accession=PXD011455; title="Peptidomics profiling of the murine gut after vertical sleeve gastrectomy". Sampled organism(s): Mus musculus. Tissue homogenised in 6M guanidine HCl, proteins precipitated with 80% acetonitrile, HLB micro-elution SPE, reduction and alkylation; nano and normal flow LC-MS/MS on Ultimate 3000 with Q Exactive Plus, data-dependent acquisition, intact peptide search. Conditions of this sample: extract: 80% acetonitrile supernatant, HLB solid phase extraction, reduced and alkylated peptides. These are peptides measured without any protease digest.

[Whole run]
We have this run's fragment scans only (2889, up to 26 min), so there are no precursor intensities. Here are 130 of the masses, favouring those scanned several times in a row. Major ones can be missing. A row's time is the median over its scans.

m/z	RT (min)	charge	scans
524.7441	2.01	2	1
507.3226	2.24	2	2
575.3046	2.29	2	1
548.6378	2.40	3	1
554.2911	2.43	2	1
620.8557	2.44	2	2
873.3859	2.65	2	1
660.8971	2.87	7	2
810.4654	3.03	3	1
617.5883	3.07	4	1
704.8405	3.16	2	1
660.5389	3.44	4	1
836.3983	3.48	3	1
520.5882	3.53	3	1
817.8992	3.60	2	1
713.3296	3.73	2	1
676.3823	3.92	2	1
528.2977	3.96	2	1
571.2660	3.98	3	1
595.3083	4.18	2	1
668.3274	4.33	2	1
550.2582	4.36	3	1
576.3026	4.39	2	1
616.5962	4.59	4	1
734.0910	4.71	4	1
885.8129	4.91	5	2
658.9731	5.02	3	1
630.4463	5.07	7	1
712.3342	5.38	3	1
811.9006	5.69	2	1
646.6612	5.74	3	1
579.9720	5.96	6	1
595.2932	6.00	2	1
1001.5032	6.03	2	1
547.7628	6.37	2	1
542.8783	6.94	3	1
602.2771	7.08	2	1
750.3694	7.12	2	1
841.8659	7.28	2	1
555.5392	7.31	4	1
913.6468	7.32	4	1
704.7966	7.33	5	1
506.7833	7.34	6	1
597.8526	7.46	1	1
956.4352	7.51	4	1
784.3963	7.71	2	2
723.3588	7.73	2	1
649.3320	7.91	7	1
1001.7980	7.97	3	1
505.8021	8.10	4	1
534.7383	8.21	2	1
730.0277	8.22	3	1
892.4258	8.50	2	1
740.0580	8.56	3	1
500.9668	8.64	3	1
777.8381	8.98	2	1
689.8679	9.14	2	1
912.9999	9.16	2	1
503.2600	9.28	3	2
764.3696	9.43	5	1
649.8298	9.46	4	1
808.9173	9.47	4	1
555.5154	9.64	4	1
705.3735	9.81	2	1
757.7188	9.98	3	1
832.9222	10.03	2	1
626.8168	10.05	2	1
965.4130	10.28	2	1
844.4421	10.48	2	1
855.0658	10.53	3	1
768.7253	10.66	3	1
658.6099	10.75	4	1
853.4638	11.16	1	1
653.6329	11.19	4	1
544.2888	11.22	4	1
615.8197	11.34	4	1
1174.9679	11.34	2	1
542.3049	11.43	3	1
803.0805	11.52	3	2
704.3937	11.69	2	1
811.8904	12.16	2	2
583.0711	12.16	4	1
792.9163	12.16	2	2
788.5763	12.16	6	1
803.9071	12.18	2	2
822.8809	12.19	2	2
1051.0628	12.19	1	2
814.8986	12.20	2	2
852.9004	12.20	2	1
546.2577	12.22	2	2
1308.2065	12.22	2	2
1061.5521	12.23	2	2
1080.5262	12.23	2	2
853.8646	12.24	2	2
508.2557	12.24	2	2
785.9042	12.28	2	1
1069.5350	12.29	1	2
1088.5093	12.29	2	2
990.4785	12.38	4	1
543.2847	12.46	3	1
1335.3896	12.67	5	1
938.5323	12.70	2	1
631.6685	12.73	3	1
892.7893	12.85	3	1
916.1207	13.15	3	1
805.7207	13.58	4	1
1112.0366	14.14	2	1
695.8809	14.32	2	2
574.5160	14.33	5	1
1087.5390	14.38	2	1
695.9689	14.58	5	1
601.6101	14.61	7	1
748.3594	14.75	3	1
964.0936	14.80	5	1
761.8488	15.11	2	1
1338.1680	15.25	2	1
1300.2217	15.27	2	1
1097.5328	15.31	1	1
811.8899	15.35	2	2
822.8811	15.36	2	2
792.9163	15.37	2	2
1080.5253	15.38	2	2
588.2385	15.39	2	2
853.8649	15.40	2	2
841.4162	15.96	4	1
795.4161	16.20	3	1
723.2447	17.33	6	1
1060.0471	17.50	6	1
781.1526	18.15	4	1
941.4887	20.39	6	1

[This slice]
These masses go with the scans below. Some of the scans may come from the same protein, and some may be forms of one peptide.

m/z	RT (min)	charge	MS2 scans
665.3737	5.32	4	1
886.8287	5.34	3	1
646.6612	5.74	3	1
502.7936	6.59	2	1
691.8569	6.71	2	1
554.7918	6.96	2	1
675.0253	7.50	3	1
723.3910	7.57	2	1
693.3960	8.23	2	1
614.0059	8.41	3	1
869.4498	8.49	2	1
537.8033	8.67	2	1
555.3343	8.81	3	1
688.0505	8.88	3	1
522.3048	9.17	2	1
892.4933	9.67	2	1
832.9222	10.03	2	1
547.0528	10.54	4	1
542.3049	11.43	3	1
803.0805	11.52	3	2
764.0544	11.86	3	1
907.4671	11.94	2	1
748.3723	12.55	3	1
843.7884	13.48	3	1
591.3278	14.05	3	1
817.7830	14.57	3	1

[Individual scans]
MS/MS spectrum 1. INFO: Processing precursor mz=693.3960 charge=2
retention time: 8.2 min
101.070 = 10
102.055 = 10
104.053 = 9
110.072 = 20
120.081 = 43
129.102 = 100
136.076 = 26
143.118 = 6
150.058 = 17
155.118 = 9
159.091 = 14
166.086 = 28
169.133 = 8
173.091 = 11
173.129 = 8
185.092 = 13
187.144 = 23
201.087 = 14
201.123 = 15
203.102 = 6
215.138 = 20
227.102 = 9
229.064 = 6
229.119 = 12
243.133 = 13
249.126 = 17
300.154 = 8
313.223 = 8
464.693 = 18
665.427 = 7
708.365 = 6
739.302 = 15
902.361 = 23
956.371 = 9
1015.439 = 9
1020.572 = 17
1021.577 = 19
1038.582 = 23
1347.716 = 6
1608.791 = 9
Potential peptides:
1) KLAPALATGNTVVM [0.90]
Fragment ions:
  104.053 M immonium
  150.058 y1
  249.126 y2
  313.223 b3
  665.427 b7
  1020.572 b11-H2O
  1021.577 b11-NH3
  1038.582 b11

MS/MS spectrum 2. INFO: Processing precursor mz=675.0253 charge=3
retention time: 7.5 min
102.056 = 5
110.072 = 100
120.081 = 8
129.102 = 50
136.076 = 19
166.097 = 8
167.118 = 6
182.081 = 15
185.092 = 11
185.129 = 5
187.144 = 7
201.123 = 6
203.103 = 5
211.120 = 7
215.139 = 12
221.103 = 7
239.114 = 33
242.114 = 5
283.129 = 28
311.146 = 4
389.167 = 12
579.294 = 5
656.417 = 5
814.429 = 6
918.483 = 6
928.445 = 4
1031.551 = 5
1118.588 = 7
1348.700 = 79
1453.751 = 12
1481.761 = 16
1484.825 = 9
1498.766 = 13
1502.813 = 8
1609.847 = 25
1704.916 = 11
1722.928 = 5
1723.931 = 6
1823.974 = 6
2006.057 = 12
Potential peptides:
1) HTTGLSLNNERLYKLTY [0.90]
Fragment ions:
  102.056 E immonium
  110.072 H immonium
  136.076 Y immonium
  182.081 y1
  185.092 internal TT-H2O
  187.144 internal LT-CO
  201.123 internal LS
  203.103 internal TT
  211.120 a2
  215.139 internal LT
  221.103 b2-H2O
  239.114 b2
  283.129 y2
  579.294 b6-H2O
  814.429 b14(2+)
  1481.761 b13-H2O
  1609.847 b14-H2O
  1722.928 b15-H2O
  1723.931 b15-NH3
  1823.974 b16-H2O

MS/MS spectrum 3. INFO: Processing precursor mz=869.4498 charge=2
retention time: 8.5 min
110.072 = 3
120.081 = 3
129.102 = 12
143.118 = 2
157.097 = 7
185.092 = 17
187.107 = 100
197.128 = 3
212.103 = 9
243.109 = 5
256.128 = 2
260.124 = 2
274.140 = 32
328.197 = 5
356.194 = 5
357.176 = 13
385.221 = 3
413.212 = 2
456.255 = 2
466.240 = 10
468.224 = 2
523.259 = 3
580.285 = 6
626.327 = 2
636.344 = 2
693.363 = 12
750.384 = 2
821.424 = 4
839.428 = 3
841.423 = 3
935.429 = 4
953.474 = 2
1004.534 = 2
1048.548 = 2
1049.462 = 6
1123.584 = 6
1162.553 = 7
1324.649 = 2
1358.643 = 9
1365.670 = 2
Potential peptides:
1) GAGGLGAGGLGAGGLGAGGGVSPA [0.90]
Fragment ions:
  129.102 internal GV-CO
  157.097 internal GV
  185.092 internal SP
  187.107 y2
  243.109 b4
  256.128 y3-H2O
  274.140 y3
  328.197 a5
  356.194 b5
  385.221 a6
  413.212 b6
  466.240 b7-H2O
  523.259 b8-H2O
  580.285 b9-H2O
  693.363 b10-H2O
  750.384 b11-H2O
  821.424 b12-H2O
  839.428 b12
  953.474 b14
  1048.548 b15-H2O
  1123.584 b16
  1365.670 b20

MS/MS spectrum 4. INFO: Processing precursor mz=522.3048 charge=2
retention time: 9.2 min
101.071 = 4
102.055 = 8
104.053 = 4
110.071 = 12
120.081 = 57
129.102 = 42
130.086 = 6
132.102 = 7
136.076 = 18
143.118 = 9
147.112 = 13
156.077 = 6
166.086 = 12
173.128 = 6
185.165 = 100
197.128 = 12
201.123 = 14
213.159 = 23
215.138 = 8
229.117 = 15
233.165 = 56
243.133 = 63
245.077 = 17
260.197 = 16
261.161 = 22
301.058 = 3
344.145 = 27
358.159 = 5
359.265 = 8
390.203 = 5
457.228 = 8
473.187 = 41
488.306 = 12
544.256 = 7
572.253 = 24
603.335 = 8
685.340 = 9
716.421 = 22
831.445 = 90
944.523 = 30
Potential peptides:
1) VLDLDEVIK [0.99]
Fragment ions:
  102.055 E immonium
  129.102 y1-H2O
  130.086 y1-NH3
  147.112 y1
  185.165 a2
  213.159 b2
  260.197 y2
  344.145 internal DLD
  358.159 internal LDE
  359.265 y3
  457.228 internal LDLD
  473.187 internal DLDE
  488.306 y4
  603.335 y5
  685.340 b6
  716.421 y6
  831.445 y7
  944.523 y8

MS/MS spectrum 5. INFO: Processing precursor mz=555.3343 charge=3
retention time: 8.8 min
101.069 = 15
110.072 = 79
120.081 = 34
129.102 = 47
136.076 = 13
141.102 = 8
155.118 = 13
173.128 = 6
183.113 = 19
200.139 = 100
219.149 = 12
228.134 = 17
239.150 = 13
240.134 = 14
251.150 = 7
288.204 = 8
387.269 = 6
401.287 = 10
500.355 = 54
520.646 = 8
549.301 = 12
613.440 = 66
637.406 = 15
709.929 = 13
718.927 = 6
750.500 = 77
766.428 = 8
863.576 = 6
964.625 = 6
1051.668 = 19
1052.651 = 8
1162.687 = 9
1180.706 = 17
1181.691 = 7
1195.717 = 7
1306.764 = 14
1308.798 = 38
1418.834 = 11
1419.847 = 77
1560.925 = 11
Potential peptides:
1) NIQKESTLHLVLRL [0.99]
Fragment ions:
  101.069 Q immonium
  110.072 H immonium
  200.139 a2
  228.134 b2
  251.150 internal LH
  288.204 y2
  401.287 y3
  500.355 y4
  613.440 y5
  709.929 y12-H2O(2+)
  718.927 y12(2+)
  750.500 y6
  863.576 y7
  964.625 y8
  1051.668 y9
  1162.687 y10-H2O
  1180.706 y10
  1308.798 y11
  1418.834 y12-H2O
  1419.847 y12-NH3

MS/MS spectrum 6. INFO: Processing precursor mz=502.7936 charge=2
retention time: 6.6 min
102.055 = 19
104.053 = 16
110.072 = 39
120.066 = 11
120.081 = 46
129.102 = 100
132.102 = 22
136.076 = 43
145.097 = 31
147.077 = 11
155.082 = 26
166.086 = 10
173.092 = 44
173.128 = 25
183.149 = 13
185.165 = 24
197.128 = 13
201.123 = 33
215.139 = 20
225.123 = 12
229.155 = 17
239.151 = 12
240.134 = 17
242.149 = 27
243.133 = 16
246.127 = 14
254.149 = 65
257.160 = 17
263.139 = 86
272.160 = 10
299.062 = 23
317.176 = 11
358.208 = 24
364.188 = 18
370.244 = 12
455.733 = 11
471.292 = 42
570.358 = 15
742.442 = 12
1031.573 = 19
Potential peptides:
1) ATVLQKTPF [0.85]
Fragment ions:
  120.081 F immonium
  145.097 a2
  155.082 b2-H2O
  166.086 y1
  173.092 b2
  254.149 b3-H2O
  263.139 y2
  272.160 b3
  358.208 y6-H2O(2+)
  364.188 y3
  370.244 internal LQK
  471.292 internal LQKT
  742.442 b7

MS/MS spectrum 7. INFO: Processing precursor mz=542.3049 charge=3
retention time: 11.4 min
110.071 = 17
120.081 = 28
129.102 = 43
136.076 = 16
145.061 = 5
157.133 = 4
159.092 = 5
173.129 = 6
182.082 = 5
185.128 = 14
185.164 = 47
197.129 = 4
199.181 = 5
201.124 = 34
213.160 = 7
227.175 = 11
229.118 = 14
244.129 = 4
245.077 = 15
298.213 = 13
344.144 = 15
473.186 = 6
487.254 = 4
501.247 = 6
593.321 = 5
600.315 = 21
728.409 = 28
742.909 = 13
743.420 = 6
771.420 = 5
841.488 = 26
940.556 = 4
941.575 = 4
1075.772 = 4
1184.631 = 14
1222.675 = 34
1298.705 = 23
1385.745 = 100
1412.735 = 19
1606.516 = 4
Compared with scan 4, this peptide measures about 581.30 Da heavier. Recurring here: scan 4's b2. Shifted by that mass: scan 4's y1 to 728.409 (y5 here), y2 to 841.488 (y6 here), y3 to 940.556 (y7 here), y5 to 1184.631 (y9 here), y7 to 1412.735 (y11 here).
Potential peptides:
1) VLDLDEVIKVYRY [0.99]
Fragment ions:
  136.076 Y immonium
  182.082 y1
  185.164 a2
  213.160 b2
  344.144 internal DLD
  473.186 internal DLDE
  501.247 y3
  600.315 y4
  728.409 y5
  841.488 y6
  940.556 y7
  1184.631 y9
  1412.735 y11

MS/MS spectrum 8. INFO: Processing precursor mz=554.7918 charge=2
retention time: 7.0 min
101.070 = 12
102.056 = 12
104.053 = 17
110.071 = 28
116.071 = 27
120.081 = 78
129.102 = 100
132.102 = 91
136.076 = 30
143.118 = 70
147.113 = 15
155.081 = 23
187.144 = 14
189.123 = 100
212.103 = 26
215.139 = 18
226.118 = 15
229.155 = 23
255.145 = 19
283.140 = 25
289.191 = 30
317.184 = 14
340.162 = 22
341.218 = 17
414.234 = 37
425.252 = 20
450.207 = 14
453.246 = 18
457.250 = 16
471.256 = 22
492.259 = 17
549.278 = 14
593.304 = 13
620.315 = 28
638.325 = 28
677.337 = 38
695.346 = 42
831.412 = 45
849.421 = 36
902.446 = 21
Potential peptides:
1) AGPGGLGGAGPGAGL [0.99]
Fragment ions:
  101.070 a2
  132.102 y1
  155.081 internal GP
  189.123 y2
  212.103 internal GPG
  226.118 b3
  255.145 a4
  283.140 b4
  317.184 y4
  340.162 b5
  414.234 y5
  425.252 a6
  453.246 b6
  471.256 y6
  492.259 b7-H2O
  549.278 b8-H2O
  620.315 b9-H2O
  638.325 b9
  677.337 b10-H2O
  695.346 b10
  831.412 b12-H2O
  849.421 b12
  902.446 b13-H2O

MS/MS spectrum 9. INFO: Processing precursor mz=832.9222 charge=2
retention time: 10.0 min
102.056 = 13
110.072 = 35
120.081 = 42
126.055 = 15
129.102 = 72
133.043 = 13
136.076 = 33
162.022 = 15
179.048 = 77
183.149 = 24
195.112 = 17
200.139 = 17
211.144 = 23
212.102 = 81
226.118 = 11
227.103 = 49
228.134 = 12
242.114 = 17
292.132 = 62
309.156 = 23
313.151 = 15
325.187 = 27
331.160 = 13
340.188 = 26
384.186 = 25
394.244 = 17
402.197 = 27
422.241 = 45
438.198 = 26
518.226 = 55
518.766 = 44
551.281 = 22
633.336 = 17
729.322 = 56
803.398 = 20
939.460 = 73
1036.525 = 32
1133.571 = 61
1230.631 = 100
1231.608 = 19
Potential peptides:
1) STAAALPNPIPNPEIC(cam) [0.90]
Fragment ions:
  102.056 E immonium
  133.043 C(cam) immonium
  179.048 y1
  242.114 b3-H2O
  292.132 y2
  309.156 internal PNP
  313.151 b4-H2O
  325.187 internal LPN
  331.160 b4
  340.188 internal PEI
  384.186 b5-H2O
  402.197 b5
  422.241 internal LPNP
  438.198 internal PNPE
  518.226 y4
  551.281 internal PNPEI
  633.336 internal PNPIPN
  729.322 y6
  939.460 y8

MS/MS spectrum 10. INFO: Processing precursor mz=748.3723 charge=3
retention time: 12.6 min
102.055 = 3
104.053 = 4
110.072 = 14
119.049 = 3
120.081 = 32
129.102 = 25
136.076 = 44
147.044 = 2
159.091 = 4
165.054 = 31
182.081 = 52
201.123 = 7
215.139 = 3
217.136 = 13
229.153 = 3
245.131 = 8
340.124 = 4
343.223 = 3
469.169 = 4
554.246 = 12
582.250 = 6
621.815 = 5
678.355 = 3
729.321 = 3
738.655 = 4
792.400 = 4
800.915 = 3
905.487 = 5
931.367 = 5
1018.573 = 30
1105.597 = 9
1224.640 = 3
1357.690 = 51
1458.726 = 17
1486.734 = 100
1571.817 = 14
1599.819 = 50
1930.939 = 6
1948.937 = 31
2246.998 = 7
Potential peptides:
1) MIIYRDLISHDELFSDIY [0.99]
Fragment ions:
  102.055 E immonium
  104.053 M immonium
  110.072 H immonium
  120.081 F immonium
  136.076 Y immonium
  182.081 y1
  201.123 internal IS
  217.136 a2
  245.131 b2
  340.124 internal SHD
  469.169 internal SHDE
  792.400 b6
  905.487 b7
  1018.573 b8
  1105.597 b9
  1224.640 b10-H2O
  1357.690 b11
  1486.734 b12
  1571.817 a13
  1599.819 b13
  1930.939 b16-H2O
  1948.937 b16

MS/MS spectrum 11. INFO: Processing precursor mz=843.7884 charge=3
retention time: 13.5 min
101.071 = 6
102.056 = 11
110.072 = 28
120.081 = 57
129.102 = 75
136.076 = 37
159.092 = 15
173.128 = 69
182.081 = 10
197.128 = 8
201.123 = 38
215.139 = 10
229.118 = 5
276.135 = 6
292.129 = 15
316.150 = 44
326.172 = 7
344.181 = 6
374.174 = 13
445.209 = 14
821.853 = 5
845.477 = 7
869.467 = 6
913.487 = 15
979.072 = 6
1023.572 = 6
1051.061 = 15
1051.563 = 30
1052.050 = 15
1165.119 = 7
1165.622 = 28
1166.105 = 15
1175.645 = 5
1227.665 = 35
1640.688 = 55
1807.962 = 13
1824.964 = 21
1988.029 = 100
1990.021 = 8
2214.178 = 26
Potential peptides:
1) SLDILYSGSGILRRSNLNIFQY [0.90]
Fragment ions:
  101.071 Q immonium
  120.081 F immonium
  136.076 Y immonium
  173.128 a2
  182.081 y1
  201.123 b2
  229.118 internal LD
  276.135 internal FQ
  292.129 y2-H2O
  316.150 b3
  869.467 y15(2+)
  1051.061 y18(2+)
  1051.563 y18(2+) M+1
  1165.119 y20(2+)
  1165.622 b21-H2O(2+)
  1824.964 y16
  1988.029 y17
  2214.178 y19

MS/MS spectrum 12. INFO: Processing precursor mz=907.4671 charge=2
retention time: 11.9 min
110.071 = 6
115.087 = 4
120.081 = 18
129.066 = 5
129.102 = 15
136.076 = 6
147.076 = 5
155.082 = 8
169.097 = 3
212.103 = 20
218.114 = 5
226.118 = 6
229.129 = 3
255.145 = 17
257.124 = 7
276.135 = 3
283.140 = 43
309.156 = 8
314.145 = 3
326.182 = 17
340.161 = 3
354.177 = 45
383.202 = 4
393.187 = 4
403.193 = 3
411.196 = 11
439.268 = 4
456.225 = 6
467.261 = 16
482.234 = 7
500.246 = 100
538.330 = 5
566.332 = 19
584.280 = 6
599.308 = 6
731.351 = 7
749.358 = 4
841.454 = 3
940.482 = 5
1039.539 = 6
Potential peptides:
1) GAFPAGTFPGAGALVPGGAAGA [0.90]
Fragment ions:
  120.081 F immonium
  129.066 b2
  147.076 y2
  212.103 internal PGG
  218.114 y3
  226.118 internal PAG
  257.124 internal GAGA
  276.135 b3
  283.140 internal PGAG
  354.177 internal PGAGA
  403.193 y6
  411.196 internal PGGAAG
  467.261 internal PGAGAL
  500.246 y7
  584.280 b7-H2O
  599.308 y8
  731.351 b8-H2O
  749.358 b8

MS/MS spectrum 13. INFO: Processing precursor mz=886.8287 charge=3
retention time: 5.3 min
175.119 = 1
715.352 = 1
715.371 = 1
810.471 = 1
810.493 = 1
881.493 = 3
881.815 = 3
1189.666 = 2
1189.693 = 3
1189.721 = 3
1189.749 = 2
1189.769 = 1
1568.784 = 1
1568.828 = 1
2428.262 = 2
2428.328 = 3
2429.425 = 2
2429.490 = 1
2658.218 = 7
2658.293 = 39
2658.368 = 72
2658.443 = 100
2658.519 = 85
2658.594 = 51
Potential peptides:
1) TEHAKRKTVTAMDVVYALKRQGR [0.60]
Fragment ions:
  175.119 y1
  1189.721 y10
  1568.828 b14
  2428.328 y21

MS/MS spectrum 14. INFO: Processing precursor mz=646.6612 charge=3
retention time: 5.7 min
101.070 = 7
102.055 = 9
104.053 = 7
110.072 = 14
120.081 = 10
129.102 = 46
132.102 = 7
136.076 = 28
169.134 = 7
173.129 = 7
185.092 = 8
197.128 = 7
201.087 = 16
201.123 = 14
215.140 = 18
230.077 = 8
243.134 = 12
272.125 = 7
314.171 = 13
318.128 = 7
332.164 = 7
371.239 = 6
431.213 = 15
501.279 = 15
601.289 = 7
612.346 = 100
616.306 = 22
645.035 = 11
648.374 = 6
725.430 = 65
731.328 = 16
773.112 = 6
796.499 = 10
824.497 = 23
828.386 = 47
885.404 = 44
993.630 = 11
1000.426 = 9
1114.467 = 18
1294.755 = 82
Potential peptides:
1) RVLQDLVNDGPDDRPAGT [0.99]
Fragment ions:
  101.070 Q immonium
  102.055 y1-H2O
  120.081 b2-NH3(2+)
  230.077 internal ND
  501.279 y5
  612.346 b5
  616.306 y6
  725.430 b6
  731.328 y7
  796.499 a7
  824.497 b7
  828.386 y8
  885.404 y9
  1000.426 y10
  1114.467 y11

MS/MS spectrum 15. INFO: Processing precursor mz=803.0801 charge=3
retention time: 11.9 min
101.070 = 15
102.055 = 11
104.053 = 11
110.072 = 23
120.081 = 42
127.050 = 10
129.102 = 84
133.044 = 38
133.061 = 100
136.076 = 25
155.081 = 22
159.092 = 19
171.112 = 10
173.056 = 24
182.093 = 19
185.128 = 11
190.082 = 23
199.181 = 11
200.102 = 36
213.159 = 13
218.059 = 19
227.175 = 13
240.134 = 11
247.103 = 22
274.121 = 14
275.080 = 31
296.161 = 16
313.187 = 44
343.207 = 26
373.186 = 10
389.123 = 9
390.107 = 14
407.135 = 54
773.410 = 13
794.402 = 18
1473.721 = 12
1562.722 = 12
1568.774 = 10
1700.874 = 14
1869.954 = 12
Potential peptides:
1) QAILDETKGDYEKILVALC(cam)GGN [0.90]
Fragment ions:
  101.070 a1
  102.055 E immonium
  133.044 C(cam) immonium
  133.061 y1
  136.076 Y immonium
  171.112 internal VA
  173.056 y2-NH3
  182.093 b2-H2O
  185.128 internal AI
  190.082 y2
  199.181 internal IL-CO
  200.102 b2
  213.159 internal LV
  218.059 internal C(cam)G
  227.175 internal IL
  247.103 y3
  274.121 internal LC(cam)
  275.080 internal C(cam)GG
  296.161 b3-NH3
  313.187 b3
  389.123 y4-H2O
  390.107 y4-NH3
  407.135 y4
  794.402 b14-NH3(2+)
  1473.721 b13-H2O
  1700.874 b15-NH3

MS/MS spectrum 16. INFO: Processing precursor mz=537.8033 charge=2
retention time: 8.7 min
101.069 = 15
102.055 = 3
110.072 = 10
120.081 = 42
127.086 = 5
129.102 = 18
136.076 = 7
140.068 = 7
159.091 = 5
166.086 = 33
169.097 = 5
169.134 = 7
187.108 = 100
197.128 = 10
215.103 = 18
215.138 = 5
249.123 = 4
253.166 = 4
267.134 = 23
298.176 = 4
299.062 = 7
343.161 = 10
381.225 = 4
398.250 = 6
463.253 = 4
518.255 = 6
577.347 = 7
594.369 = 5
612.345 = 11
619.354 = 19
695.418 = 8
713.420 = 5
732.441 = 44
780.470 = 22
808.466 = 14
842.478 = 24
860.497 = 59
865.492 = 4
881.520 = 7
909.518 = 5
Potential peptides:
1) DVQLRPVTF [0.95]
Fragment ions:
  120.081 F immonium
  166.086 y1
  169.134 internal PV-CO
  187.108 a2
  197.128 internal PV
  215.103 b2
  249.123 y2-H2O
  267.134 y2
  298.176 internal PVT
  343.161 b3
  398.250 internal QLR
  463.253 y4
  612.345 b5
  619.354 y5
  732.441 y6
  780.470 a7
  808.466 b7
  860.497 y7
  881.520 a8
  909.518 b8

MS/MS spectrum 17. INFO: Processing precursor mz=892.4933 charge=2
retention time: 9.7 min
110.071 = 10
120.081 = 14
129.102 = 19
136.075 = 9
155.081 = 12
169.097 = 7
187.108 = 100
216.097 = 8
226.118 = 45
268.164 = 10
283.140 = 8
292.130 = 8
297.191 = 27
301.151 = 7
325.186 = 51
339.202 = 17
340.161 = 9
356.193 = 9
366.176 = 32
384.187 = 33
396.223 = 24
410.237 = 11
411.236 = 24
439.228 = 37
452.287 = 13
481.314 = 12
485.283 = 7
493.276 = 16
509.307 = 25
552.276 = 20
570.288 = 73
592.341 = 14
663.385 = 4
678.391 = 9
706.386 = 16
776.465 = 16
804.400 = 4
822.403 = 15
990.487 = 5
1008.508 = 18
Potential peptides:
1) ALPGAVPAVPGAGGVPGAGTPA [0.90]
Fragment ions:
  169.097 y2-H2O
  187.108 y2
  226.118 internal PGA
  268.164 internal LPG
  283.140 internal PGAG
  325.186 internal PGAV
  339.202 b4
  340.161 internal PGAGG
  384.187 internal PGAGT
  410.237 b5
  439.228 internal PGAGGV
  481.314 a6
  493.276 internal PGAVPA
  509.307 b6
  552.276 y7-H2O
  570.288 y7
  776.465 b9
  1008.508 y13

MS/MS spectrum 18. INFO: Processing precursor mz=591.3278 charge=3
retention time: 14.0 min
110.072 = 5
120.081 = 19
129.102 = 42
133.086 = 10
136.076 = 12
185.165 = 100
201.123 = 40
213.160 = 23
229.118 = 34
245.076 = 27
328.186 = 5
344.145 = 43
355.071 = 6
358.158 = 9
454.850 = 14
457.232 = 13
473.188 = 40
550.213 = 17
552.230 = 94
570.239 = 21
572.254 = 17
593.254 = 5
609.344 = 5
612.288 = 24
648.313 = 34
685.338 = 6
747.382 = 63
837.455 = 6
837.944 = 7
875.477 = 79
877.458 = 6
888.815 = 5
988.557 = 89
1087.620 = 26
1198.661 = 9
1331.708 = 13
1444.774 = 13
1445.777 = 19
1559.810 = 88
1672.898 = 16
Against scan 7, this peptide measures about 147.07 Da heavier. The peaks in common include scan 7's b2. Shifted by that mass: scan 7's y3 to 648.313 (y4 here), y4 to 747.382 (y5 here), y5 to 875.477 (y6 here), y6 to 988.557 (y7 here), y7 to 1087.620 (y8 here).
Potential peptides:
1) VLDLDEVIKVYRYF [0.99]
Fragment ions:
  120.081 F immonium
  136.076 Y immonium
  185.165 a2
  201.123 internal LD-CO
  213.160 b2
  229.118 internal LD
  245.076 internal DE
  328.186 b3
  344.145 internal DLD
  358.158 internal LDE
  457.232 internal LDLD
  473.188 internal DLDE
  648.313 y4
  685.338 b6
  747.382 y5
  875.477 y6
  988.557 y7
  1087.620 y8
  1198.661 y9-H2O
  1331.708 y10
  1444.774 y11
  1445.777 y11 M+1
  1559.810 y12
  1672.898 y13

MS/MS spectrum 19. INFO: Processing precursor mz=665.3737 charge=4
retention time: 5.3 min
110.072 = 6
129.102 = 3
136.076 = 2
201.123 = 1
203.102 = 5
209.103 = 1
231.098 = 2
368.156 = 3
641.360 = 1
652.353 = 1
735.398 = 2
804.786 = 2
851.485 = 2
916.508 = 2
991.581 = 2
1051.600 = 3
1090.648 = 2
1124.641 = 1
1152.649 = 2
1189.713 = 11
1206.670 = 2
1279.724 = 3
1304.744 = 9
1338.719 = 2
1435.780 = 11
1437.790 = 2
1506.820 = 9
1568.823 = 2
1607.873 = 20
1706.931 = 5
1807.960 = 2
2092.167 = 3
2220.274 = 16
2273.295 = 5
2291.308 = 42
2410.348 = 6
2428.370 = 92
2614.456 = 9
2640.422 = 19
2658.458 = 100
Potential peptides:
1) TEHAKRKTVTAMDVVYALKRQGR [0.99]
Fragment ions:
  110.072 H immonium
  136.076 Y immonium
  201.123 internal TV
  203.102 a2
  209.103 internal HA
  231.098 b2
  368.156 b3
  851.485 b7
  991.581 y8
  1051.600 b9
  1090.648 y9
  1152.649 b10
  1189.713 y10
  1304.744 y11
  1435.780 y12
  1506.820 y13
  1568.823 b14
  1607.873 y14
  1706.931 y15
  2092.167 y18
  2220.274 y19
  2273.295 y20-H2O
  2291.308 y20
  2428.370 y21
  2658.458 parent

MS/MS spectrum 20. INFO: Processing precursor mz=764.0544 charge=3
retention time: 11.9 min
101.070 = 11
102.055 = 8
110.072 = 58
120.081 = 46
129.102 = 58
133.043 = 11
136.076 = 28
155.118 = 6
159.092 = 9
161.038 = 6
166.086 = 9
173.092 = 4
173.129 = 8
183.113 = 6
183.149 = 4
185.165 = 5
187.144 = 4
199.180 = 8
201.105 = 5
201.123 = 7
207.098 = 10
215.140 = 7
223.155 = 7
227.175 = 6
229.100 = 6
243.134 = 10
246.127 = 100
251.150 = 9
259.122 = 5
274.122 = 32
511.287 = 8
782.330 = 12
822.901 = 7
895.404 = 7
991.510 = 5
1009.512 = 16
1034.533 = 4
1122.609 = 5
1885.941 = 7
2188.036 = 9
Potential peptides:
1) C(cam)IIEESGEHIIAGAGELHLEI [0.60]
Fragment ions:
  102.055 E immonium
  110.072 H immonium
  133.043 a1
  199.180 internal II-CO
  223.155 internal HI-CO
  227.175 internal II
  243.134 y2-H2O
  246.127 a2
  251.150 internal HI
  274.122 b2
  511.287 y4
  991.510 y10-H2O
  1009.512 y10
  1122.609 y11
  1885.941 y18-H2O

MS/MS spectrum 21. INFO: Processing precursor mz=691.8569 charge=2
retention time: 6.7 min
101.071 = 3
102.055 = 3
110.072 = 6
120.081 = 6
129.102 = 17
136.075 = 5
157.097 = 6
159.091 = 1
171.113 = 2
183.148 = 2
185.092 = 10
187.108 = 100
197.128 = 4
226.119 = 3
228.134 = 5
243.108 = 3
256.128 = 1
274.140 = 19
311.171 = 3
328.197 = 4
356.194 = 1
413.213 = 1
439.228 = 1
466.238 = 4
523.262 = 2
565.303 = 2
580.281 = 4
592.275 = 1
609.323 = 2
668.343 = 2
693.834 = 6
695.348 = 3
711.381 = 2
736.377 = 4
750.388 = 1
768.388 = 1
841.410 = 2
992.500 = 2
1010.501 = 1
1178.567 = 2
Compared with scan 3, the neutral mass is about 355.19 Da lighter. Shared peaks include scan 3's b4, b5, b6, y2 and y3. Shifted by that mass: scan 3's b16 to 768.388 (b11 here), b20 to 1010.501 (b15 here).
Potential peptides:
1) GAGGLGAGGLGAGGGVSPA [0.90]
Fragment ions:
  101.071 a2
  129.102 internal GV-CO
  157.097 internal GV
  171.113 internal GL
  185.092 internal SP
  187.108 y2
  228.134 internal GGL
  243.108 b4
  256.128 y3-H2O
  274.140 y3
  328.197 a5
  356.194 b5
  413.213 b6
  466.238 b7-H2O
  523.262 b8-H2O
  580.281 b9-H2O
  711.381 b10
  750.388 b11-H2O
  768.388 b11
  992.500 b15-H2O
  1010.501 b15

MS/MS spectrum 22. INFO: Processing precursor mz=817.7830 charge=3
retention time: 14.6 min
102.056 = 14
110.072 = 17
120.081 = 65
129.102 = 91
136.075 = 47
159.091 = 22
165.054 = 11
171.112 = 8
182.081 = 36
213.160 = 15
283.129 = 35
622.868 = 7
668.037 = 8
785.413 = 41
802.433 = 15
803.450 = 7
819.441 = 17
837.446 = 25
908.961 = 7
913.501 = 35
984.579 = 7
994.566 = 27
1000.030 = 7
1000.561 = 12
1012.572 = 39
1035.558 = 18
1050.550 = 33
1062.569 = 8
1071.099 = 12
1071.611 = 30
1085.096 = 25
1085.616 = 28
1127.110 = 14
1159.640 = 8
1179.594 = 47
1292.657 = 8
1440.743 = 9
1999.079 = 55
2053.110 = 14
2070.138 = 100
Potential peptides:
1) EETRGVLKVFLENVIRDAVTY [0.99]
Fragment ions:
  102.056 a1
  120.081 F immonium
  136.075 Y immonium
  171.112 internal AV
  182.081 y1
  213.160 internal VL
  283.129 y2
  785.413 b7
  819.441 y7-H2O
  837.446 y7
  913.501 b8
  984.579 a9
  994.566 b9-H2O
  1000.030 b17(2+)
  1012.572 b9
  1035.558 b18(2+)
  1050.550 y9
  1085.096 b19(2+)
  1127.110 b20-NH3(2+)
  1159.640 b10
  1179.594 y10
  1292.657 y11
  1999.079 b17
  2053.110 b18-NH3
  2070.138 b18

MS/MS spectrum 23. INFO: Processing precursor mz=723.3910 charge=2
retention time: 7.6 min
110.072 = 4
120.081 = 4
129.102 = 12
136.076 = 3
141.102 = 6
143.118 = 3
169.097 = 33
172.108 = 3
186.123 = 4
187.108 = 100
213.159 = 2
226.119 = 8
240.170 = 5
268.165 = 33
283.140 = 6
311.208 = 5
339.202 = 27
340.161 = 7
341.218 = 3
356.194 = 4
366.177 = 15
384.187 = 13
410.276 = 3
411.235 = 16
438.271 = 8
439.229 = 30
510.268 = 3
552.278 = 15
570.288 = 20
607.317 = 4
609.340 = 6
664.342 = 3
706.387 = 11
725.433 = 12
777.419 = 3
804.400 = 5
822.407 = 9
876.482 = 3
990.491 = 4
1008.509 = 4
Relative to scan 17, this peptide measures about 338.20 Da lighter. The peaks in common include scan 17's y2, y7 and y13. Shifted by that mass: scan 17's b9 to 438.271 (b5 here).
Potential peptides:
1) AVPAVPGAGGVPGAGTPA [0.90]
Fragment ions:
  143.118 a2
  169.097 y2-H2O
  187.108 y2
  226.119 internal PGA
  240.170 a3
  268.165 b3
  283.140 internal PGAG
  311.208 a4
  339.202 b4
  340.161 internal PGAGG
  384.187 internal PGAGT
  410.276 a5
  438.271 b5
  439.229 internal PGAGGV
  552.278 y7-H2O
  570.288 y7
  777.419 b10
  990.491 y13-H2O
  1008.509 y13

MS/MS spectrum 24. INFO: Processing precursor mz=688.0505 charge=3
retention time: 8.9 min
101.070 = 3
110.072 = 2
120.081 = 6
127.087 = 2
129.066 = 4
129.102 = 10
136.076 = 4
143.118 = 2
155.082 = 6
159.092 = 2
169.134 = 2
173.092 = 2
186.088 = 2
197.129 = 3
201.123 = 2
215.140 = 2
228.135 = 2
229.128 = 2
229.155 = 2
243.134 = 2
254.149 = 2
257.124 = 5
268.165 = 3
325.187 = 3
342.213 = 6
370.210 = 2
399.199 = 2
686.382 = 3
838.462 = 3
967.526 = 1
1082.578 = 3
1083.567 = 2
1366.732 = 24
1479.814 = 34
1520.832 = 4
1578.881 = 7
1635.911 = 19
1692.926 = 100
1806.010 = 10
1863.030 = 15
Potential peptides:
1) GAAGLGGVLGARPFPGGGVAARPG [0.90]
Fragment ions:
  101.070 a2
  120.081 F immonium
  129.066 b2
  155.082 y2-H2O
  173.092 y2
  228.135 internal GLG
  229.128 a4
  257.124 b4
  342.213 a5
  370.210 b5
  838.462 y10
  1082.578 y12
  1366.732 y15
  1479.814 y16
  1578.881 y17
  1635.911 y18
  1692.926 y19
  1806.010 y20
  1863.030 y21

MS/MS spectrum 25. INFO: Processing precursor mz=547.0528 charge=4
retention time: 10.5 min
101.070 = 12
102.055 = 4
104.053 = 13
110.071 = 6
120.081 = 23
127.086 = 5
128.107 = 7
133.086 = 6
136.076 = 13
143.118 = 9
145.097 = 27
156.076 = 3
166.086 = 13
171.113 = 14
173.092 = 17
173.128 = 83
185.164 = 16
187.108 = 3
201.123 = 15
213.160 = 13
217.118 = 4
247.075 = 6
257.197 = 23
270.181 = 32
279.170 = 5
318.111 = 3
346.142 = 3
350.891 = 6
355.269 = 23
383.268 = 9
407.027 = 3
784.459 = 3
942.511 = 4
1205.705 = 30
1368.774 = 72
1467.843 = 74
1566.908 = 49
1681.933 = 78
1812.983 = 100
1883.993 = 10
Potential peptides:
1) TVTAMDVVYALKRQGRTLY [0.90]
Fragment ions:
  101.070 Q immonium
  104.053 M immonium
  136.076 Y immonium
  145.097 internal TA-CO
  173.092 internal TA
  173.128 a2
  201.123 b2
  247.075 internal MD
  318.111 internal AMD
  346.142 internal MDV
  942.511 y16(2+)
  1205.705 y10
  1368.774 y11
  1467.843 y12
  1566.908 y13
  1681.933 y14
  1812.983 y15

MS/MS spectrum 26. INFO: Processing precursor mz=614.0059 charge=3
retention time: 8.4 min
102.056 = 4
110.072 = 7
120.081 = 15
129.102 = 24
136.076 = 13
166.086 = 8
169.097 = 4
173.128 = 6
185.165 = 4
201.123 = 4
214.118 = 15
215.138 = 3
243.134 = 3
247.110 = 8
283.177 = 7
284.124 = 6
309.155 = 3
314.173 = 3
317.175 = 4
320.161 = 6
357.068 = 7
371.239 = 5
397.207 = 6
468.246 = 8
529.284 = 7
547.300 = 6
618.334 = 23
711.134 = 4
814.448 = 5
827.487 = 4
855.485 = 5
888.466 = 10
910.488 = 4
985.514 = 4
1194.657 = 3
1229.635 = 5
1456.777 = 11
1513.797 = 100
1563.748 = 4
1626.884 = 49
Potential peptides:
1) GGVLGARPFPGGGVAARPGF [0.99]
Fragment ions:
  120.081 F immonium
  166.086 y1
  214.118 b3
  320.161 y3
  547.300 y5
  618.334 y6
  827.487 a9
  855.485 b9
  888.466 y10
  985.514 y11
  1229.635 y13
  1456.777 y15
  1513.797 y16
  1626.884 y17

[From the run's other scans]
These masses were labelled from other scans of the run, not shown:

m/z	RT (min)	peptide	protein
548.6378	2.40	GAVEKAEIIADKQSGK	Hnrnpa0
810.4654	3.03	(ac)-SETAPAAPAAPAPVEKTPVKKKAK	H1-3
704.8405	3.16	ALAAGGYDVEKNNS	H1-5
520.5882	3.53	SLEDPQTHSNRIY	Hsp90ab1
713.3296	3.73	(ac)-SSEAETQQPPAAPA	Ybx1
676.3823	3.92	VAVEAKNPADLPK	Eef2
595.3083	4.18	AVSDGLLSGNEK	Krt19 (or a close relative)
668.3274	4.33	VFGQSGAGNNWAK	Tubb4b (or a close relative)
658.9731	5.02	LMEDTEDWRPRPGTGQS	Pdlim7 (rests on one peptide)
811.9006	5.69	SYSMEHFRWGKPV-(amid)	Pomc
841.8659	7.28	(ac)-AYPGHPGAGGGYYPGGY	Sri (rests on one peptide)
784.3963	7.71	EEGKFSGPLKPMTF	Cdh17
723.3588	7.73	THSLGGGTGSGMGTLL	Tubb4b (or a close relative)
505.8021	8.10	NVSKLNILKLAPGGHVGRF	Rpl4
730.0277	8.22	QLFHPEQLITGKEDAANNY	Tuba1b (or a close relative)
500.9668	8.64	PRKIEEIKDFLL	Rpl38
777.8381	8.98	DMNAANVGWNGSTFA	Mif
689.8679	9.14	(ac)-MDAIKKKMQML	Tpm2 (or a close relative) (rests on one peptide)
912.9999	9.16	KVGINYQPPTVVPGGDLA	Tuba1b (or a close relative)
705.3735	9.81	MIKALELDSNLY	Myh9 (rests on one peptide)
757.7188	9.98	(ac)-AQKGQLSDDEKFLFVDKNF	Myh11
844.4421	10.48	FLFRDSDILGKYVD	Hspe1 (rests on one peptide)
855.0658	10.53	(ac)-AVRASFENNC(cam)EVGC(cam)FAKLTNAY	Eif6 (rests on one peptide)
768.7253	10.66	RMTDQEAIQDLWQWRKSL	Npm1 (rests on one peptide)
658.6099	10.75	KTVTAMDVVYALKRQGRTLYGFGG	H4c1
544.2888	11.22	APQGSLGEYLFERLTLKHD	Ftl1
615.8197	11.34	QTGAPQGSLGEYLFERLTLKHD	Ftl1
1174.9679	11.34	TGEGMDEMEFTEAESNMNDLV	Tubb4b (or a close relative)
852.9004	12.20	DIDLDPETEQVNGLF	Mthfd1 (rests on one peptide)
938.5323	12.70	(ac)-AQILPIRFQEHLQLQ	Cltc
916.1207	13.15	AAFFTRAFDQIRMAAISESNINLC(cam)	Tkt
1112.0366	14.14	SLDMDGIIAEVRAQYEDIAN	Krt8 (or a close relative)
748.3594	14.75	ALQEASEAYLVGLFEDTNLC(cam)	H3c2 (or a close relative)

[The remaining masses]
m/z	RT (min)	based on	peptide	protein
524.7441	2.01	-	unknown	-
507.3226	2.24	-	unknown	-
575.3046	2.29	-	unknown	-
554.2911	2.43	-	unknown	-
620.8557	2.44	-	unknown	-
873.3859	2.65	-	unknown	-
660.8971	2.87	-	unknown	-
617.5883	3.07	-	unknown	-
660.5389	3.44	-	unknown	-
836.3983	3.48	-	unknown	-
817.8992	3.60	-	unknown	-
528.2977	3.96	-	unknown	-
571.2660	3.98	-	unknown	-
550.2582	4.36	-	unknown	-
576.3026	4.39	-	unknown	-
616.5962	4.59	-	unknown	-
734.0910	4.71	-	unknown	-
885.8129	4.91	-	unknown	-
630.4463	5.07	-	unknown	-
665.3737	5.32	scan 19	TEHAKRKTVTAMDVVYALKRQGR	H4c1
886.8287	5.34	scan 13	TEHAKRKTVTAMDVVYALKRQGR (uncertain)	H4c1, if the peptide is right
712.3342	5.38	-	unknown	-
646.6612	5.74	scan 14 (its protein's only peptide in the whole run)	RVLQDLVNDGPDDRPAGT	Pdlim3 (rests on one peptide)
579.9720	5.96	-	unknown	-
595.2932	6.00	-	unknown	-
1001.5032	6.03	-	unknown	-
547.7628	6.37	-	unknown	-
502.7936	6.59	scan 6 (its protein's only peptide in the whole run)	ATVLQKTPF	Rpn2 (rests on one peptide)
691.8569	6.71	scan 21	GAGGLGAGGLGAGGGVSPA	Eln
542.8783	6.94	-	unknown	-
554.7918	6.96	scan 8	AGPGGLGGAGPGAGL	Eln
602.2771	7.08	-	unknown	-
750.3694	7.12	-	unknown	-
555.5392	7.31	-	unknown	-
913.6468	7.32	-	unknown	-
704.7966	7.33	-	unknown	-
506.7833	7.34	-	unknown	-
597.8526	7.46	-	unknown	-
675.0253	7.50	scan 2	HTTGLSLNNERLYKLTY	Mttp
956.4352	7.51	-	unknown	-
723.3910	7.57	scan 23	AVPAVPGAGGVPGAGTPA	Eln
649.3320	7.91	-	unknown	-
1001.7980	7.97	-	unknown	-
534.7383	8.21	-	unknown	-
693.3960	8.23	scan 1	KLAPALATGNTVVM	Aldh1b1
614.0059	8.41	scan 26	GGVLGARPFPGGGVAARPGF	Eln
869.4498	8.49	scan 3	GAGGLGAGGLGAGGLGAGGGVSPA	Eln
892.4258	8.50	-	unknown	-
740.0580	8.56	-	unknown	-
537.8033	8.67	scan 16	DVQLRPVTF	Mttp
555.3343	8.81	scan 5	NIQKESTLHLVLRL	Rps27a (or a close relative)
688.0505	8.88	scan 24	GAAGLGGVLGARPFPGGGVAARPG	Eln
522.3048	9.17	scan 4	VLDLDEVIK	Aldh1b1
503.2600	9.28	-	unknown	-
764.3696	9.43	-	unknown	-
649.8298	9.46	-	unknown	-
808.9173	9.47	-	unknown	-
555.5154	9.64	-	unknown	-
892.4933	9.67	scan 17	ALPGAVPAVPGAGGVPGAGTPA	Eln
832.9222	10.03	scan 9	STAAALPNPIPNPEIC(cam)	Aldh1b1
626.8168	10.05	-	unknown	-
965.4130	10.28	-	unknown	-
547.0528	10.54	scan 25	TVTAMDVVYALKRQGRTLY	H4c1
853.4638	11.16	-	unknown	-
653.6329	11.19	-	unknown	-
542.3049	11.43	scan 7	VLDLDEVIKVYRY	Aldh1b1
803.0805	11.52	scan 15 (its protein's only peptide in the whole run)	QAILDETKGDYEKILVALC(cam)GGN	Anxa1 (rests on one peptide)
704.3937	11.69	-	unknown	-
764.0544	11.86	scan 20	C(cam)IIEESGEHIIAGAGELHLEI (uncertain)	Eef2, if the peptide is right
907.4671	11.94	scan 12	GAFPAGTFPGAGALVPGGAAGA	Eln
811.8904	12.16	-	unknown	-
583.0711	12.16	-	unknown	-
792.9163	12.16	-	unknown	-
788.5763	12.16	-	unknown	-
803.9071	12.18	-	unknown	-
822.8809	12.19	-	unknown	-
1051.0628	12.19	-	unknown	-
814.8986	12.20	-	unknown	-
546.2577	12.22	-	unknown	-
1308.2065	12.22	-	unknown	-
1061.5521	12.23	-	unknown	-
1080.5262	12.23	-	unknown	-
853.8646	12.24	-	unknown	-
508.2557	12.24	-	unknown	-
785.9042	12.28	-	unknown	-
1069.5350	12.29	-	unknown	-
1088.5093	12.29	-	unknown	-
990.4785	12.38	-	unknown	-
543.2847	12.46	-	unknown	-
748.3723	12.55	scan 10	MIIYRDLISHDELFSDIY	Tpt1
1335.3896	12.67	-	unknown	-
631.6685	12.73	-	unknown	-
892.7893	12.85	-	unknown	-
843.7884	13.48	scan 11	SLDILYSGSGILRRSNLNIFQY	Mttp
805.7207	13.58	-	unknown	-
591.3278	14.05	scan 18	VLDLDEVIKVYRYF	Aldh1b1
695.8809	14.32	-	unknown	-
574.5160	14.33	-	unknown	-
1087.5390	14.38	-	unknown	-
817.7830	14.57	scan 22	EETRGVLKVFLENVIRDAVTY	H4c1
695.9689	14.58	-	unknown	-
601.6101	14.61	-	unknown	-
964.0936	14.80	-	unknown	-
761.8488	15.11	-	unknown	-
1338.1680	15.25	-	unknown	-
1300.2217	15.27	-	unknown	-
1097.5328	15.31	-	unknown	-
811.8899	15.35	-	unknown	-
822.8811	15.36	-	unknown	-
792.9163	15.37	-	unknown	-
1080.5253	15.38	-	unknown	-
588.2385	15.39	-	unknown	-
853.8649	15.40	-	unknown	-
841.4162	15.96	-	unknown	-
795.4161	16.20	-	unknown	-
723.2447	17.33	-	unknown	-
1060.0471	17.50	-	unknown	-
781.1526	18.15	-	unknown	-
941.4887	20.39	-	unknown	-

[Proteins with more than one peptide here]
- Scans 1, 4, 7, 9 and 18: 5 peptides of Aldehyde dehydrogenase X, mitochondrial (Aldh1b1, Q9CZS1). These scans cover residues 22-37, 138-151 and 197-210 of its 519 residues.
- Scans 2, 11 and 16: 3 peptides of Microsomal triglyceride transfer protein large subunit (Mttp, O08601). These scans cover residues 22-38, 631-652 and 697-705 of its 894 residues.
- Scans 3, 8, 12, 17, 21, 23, 24 and 26: 8 peptides of Elastin (Eln, P54320). These scans cover residues 82-118, 504-525, 756-779 and 788-812 of its 860 residues.
- Scans 19, 22 and 25: 3 peptides of Histone H4 (H4c1, P62806). These scans cover residues 53-99 of its 103 residues. Scan 13 may belong here too.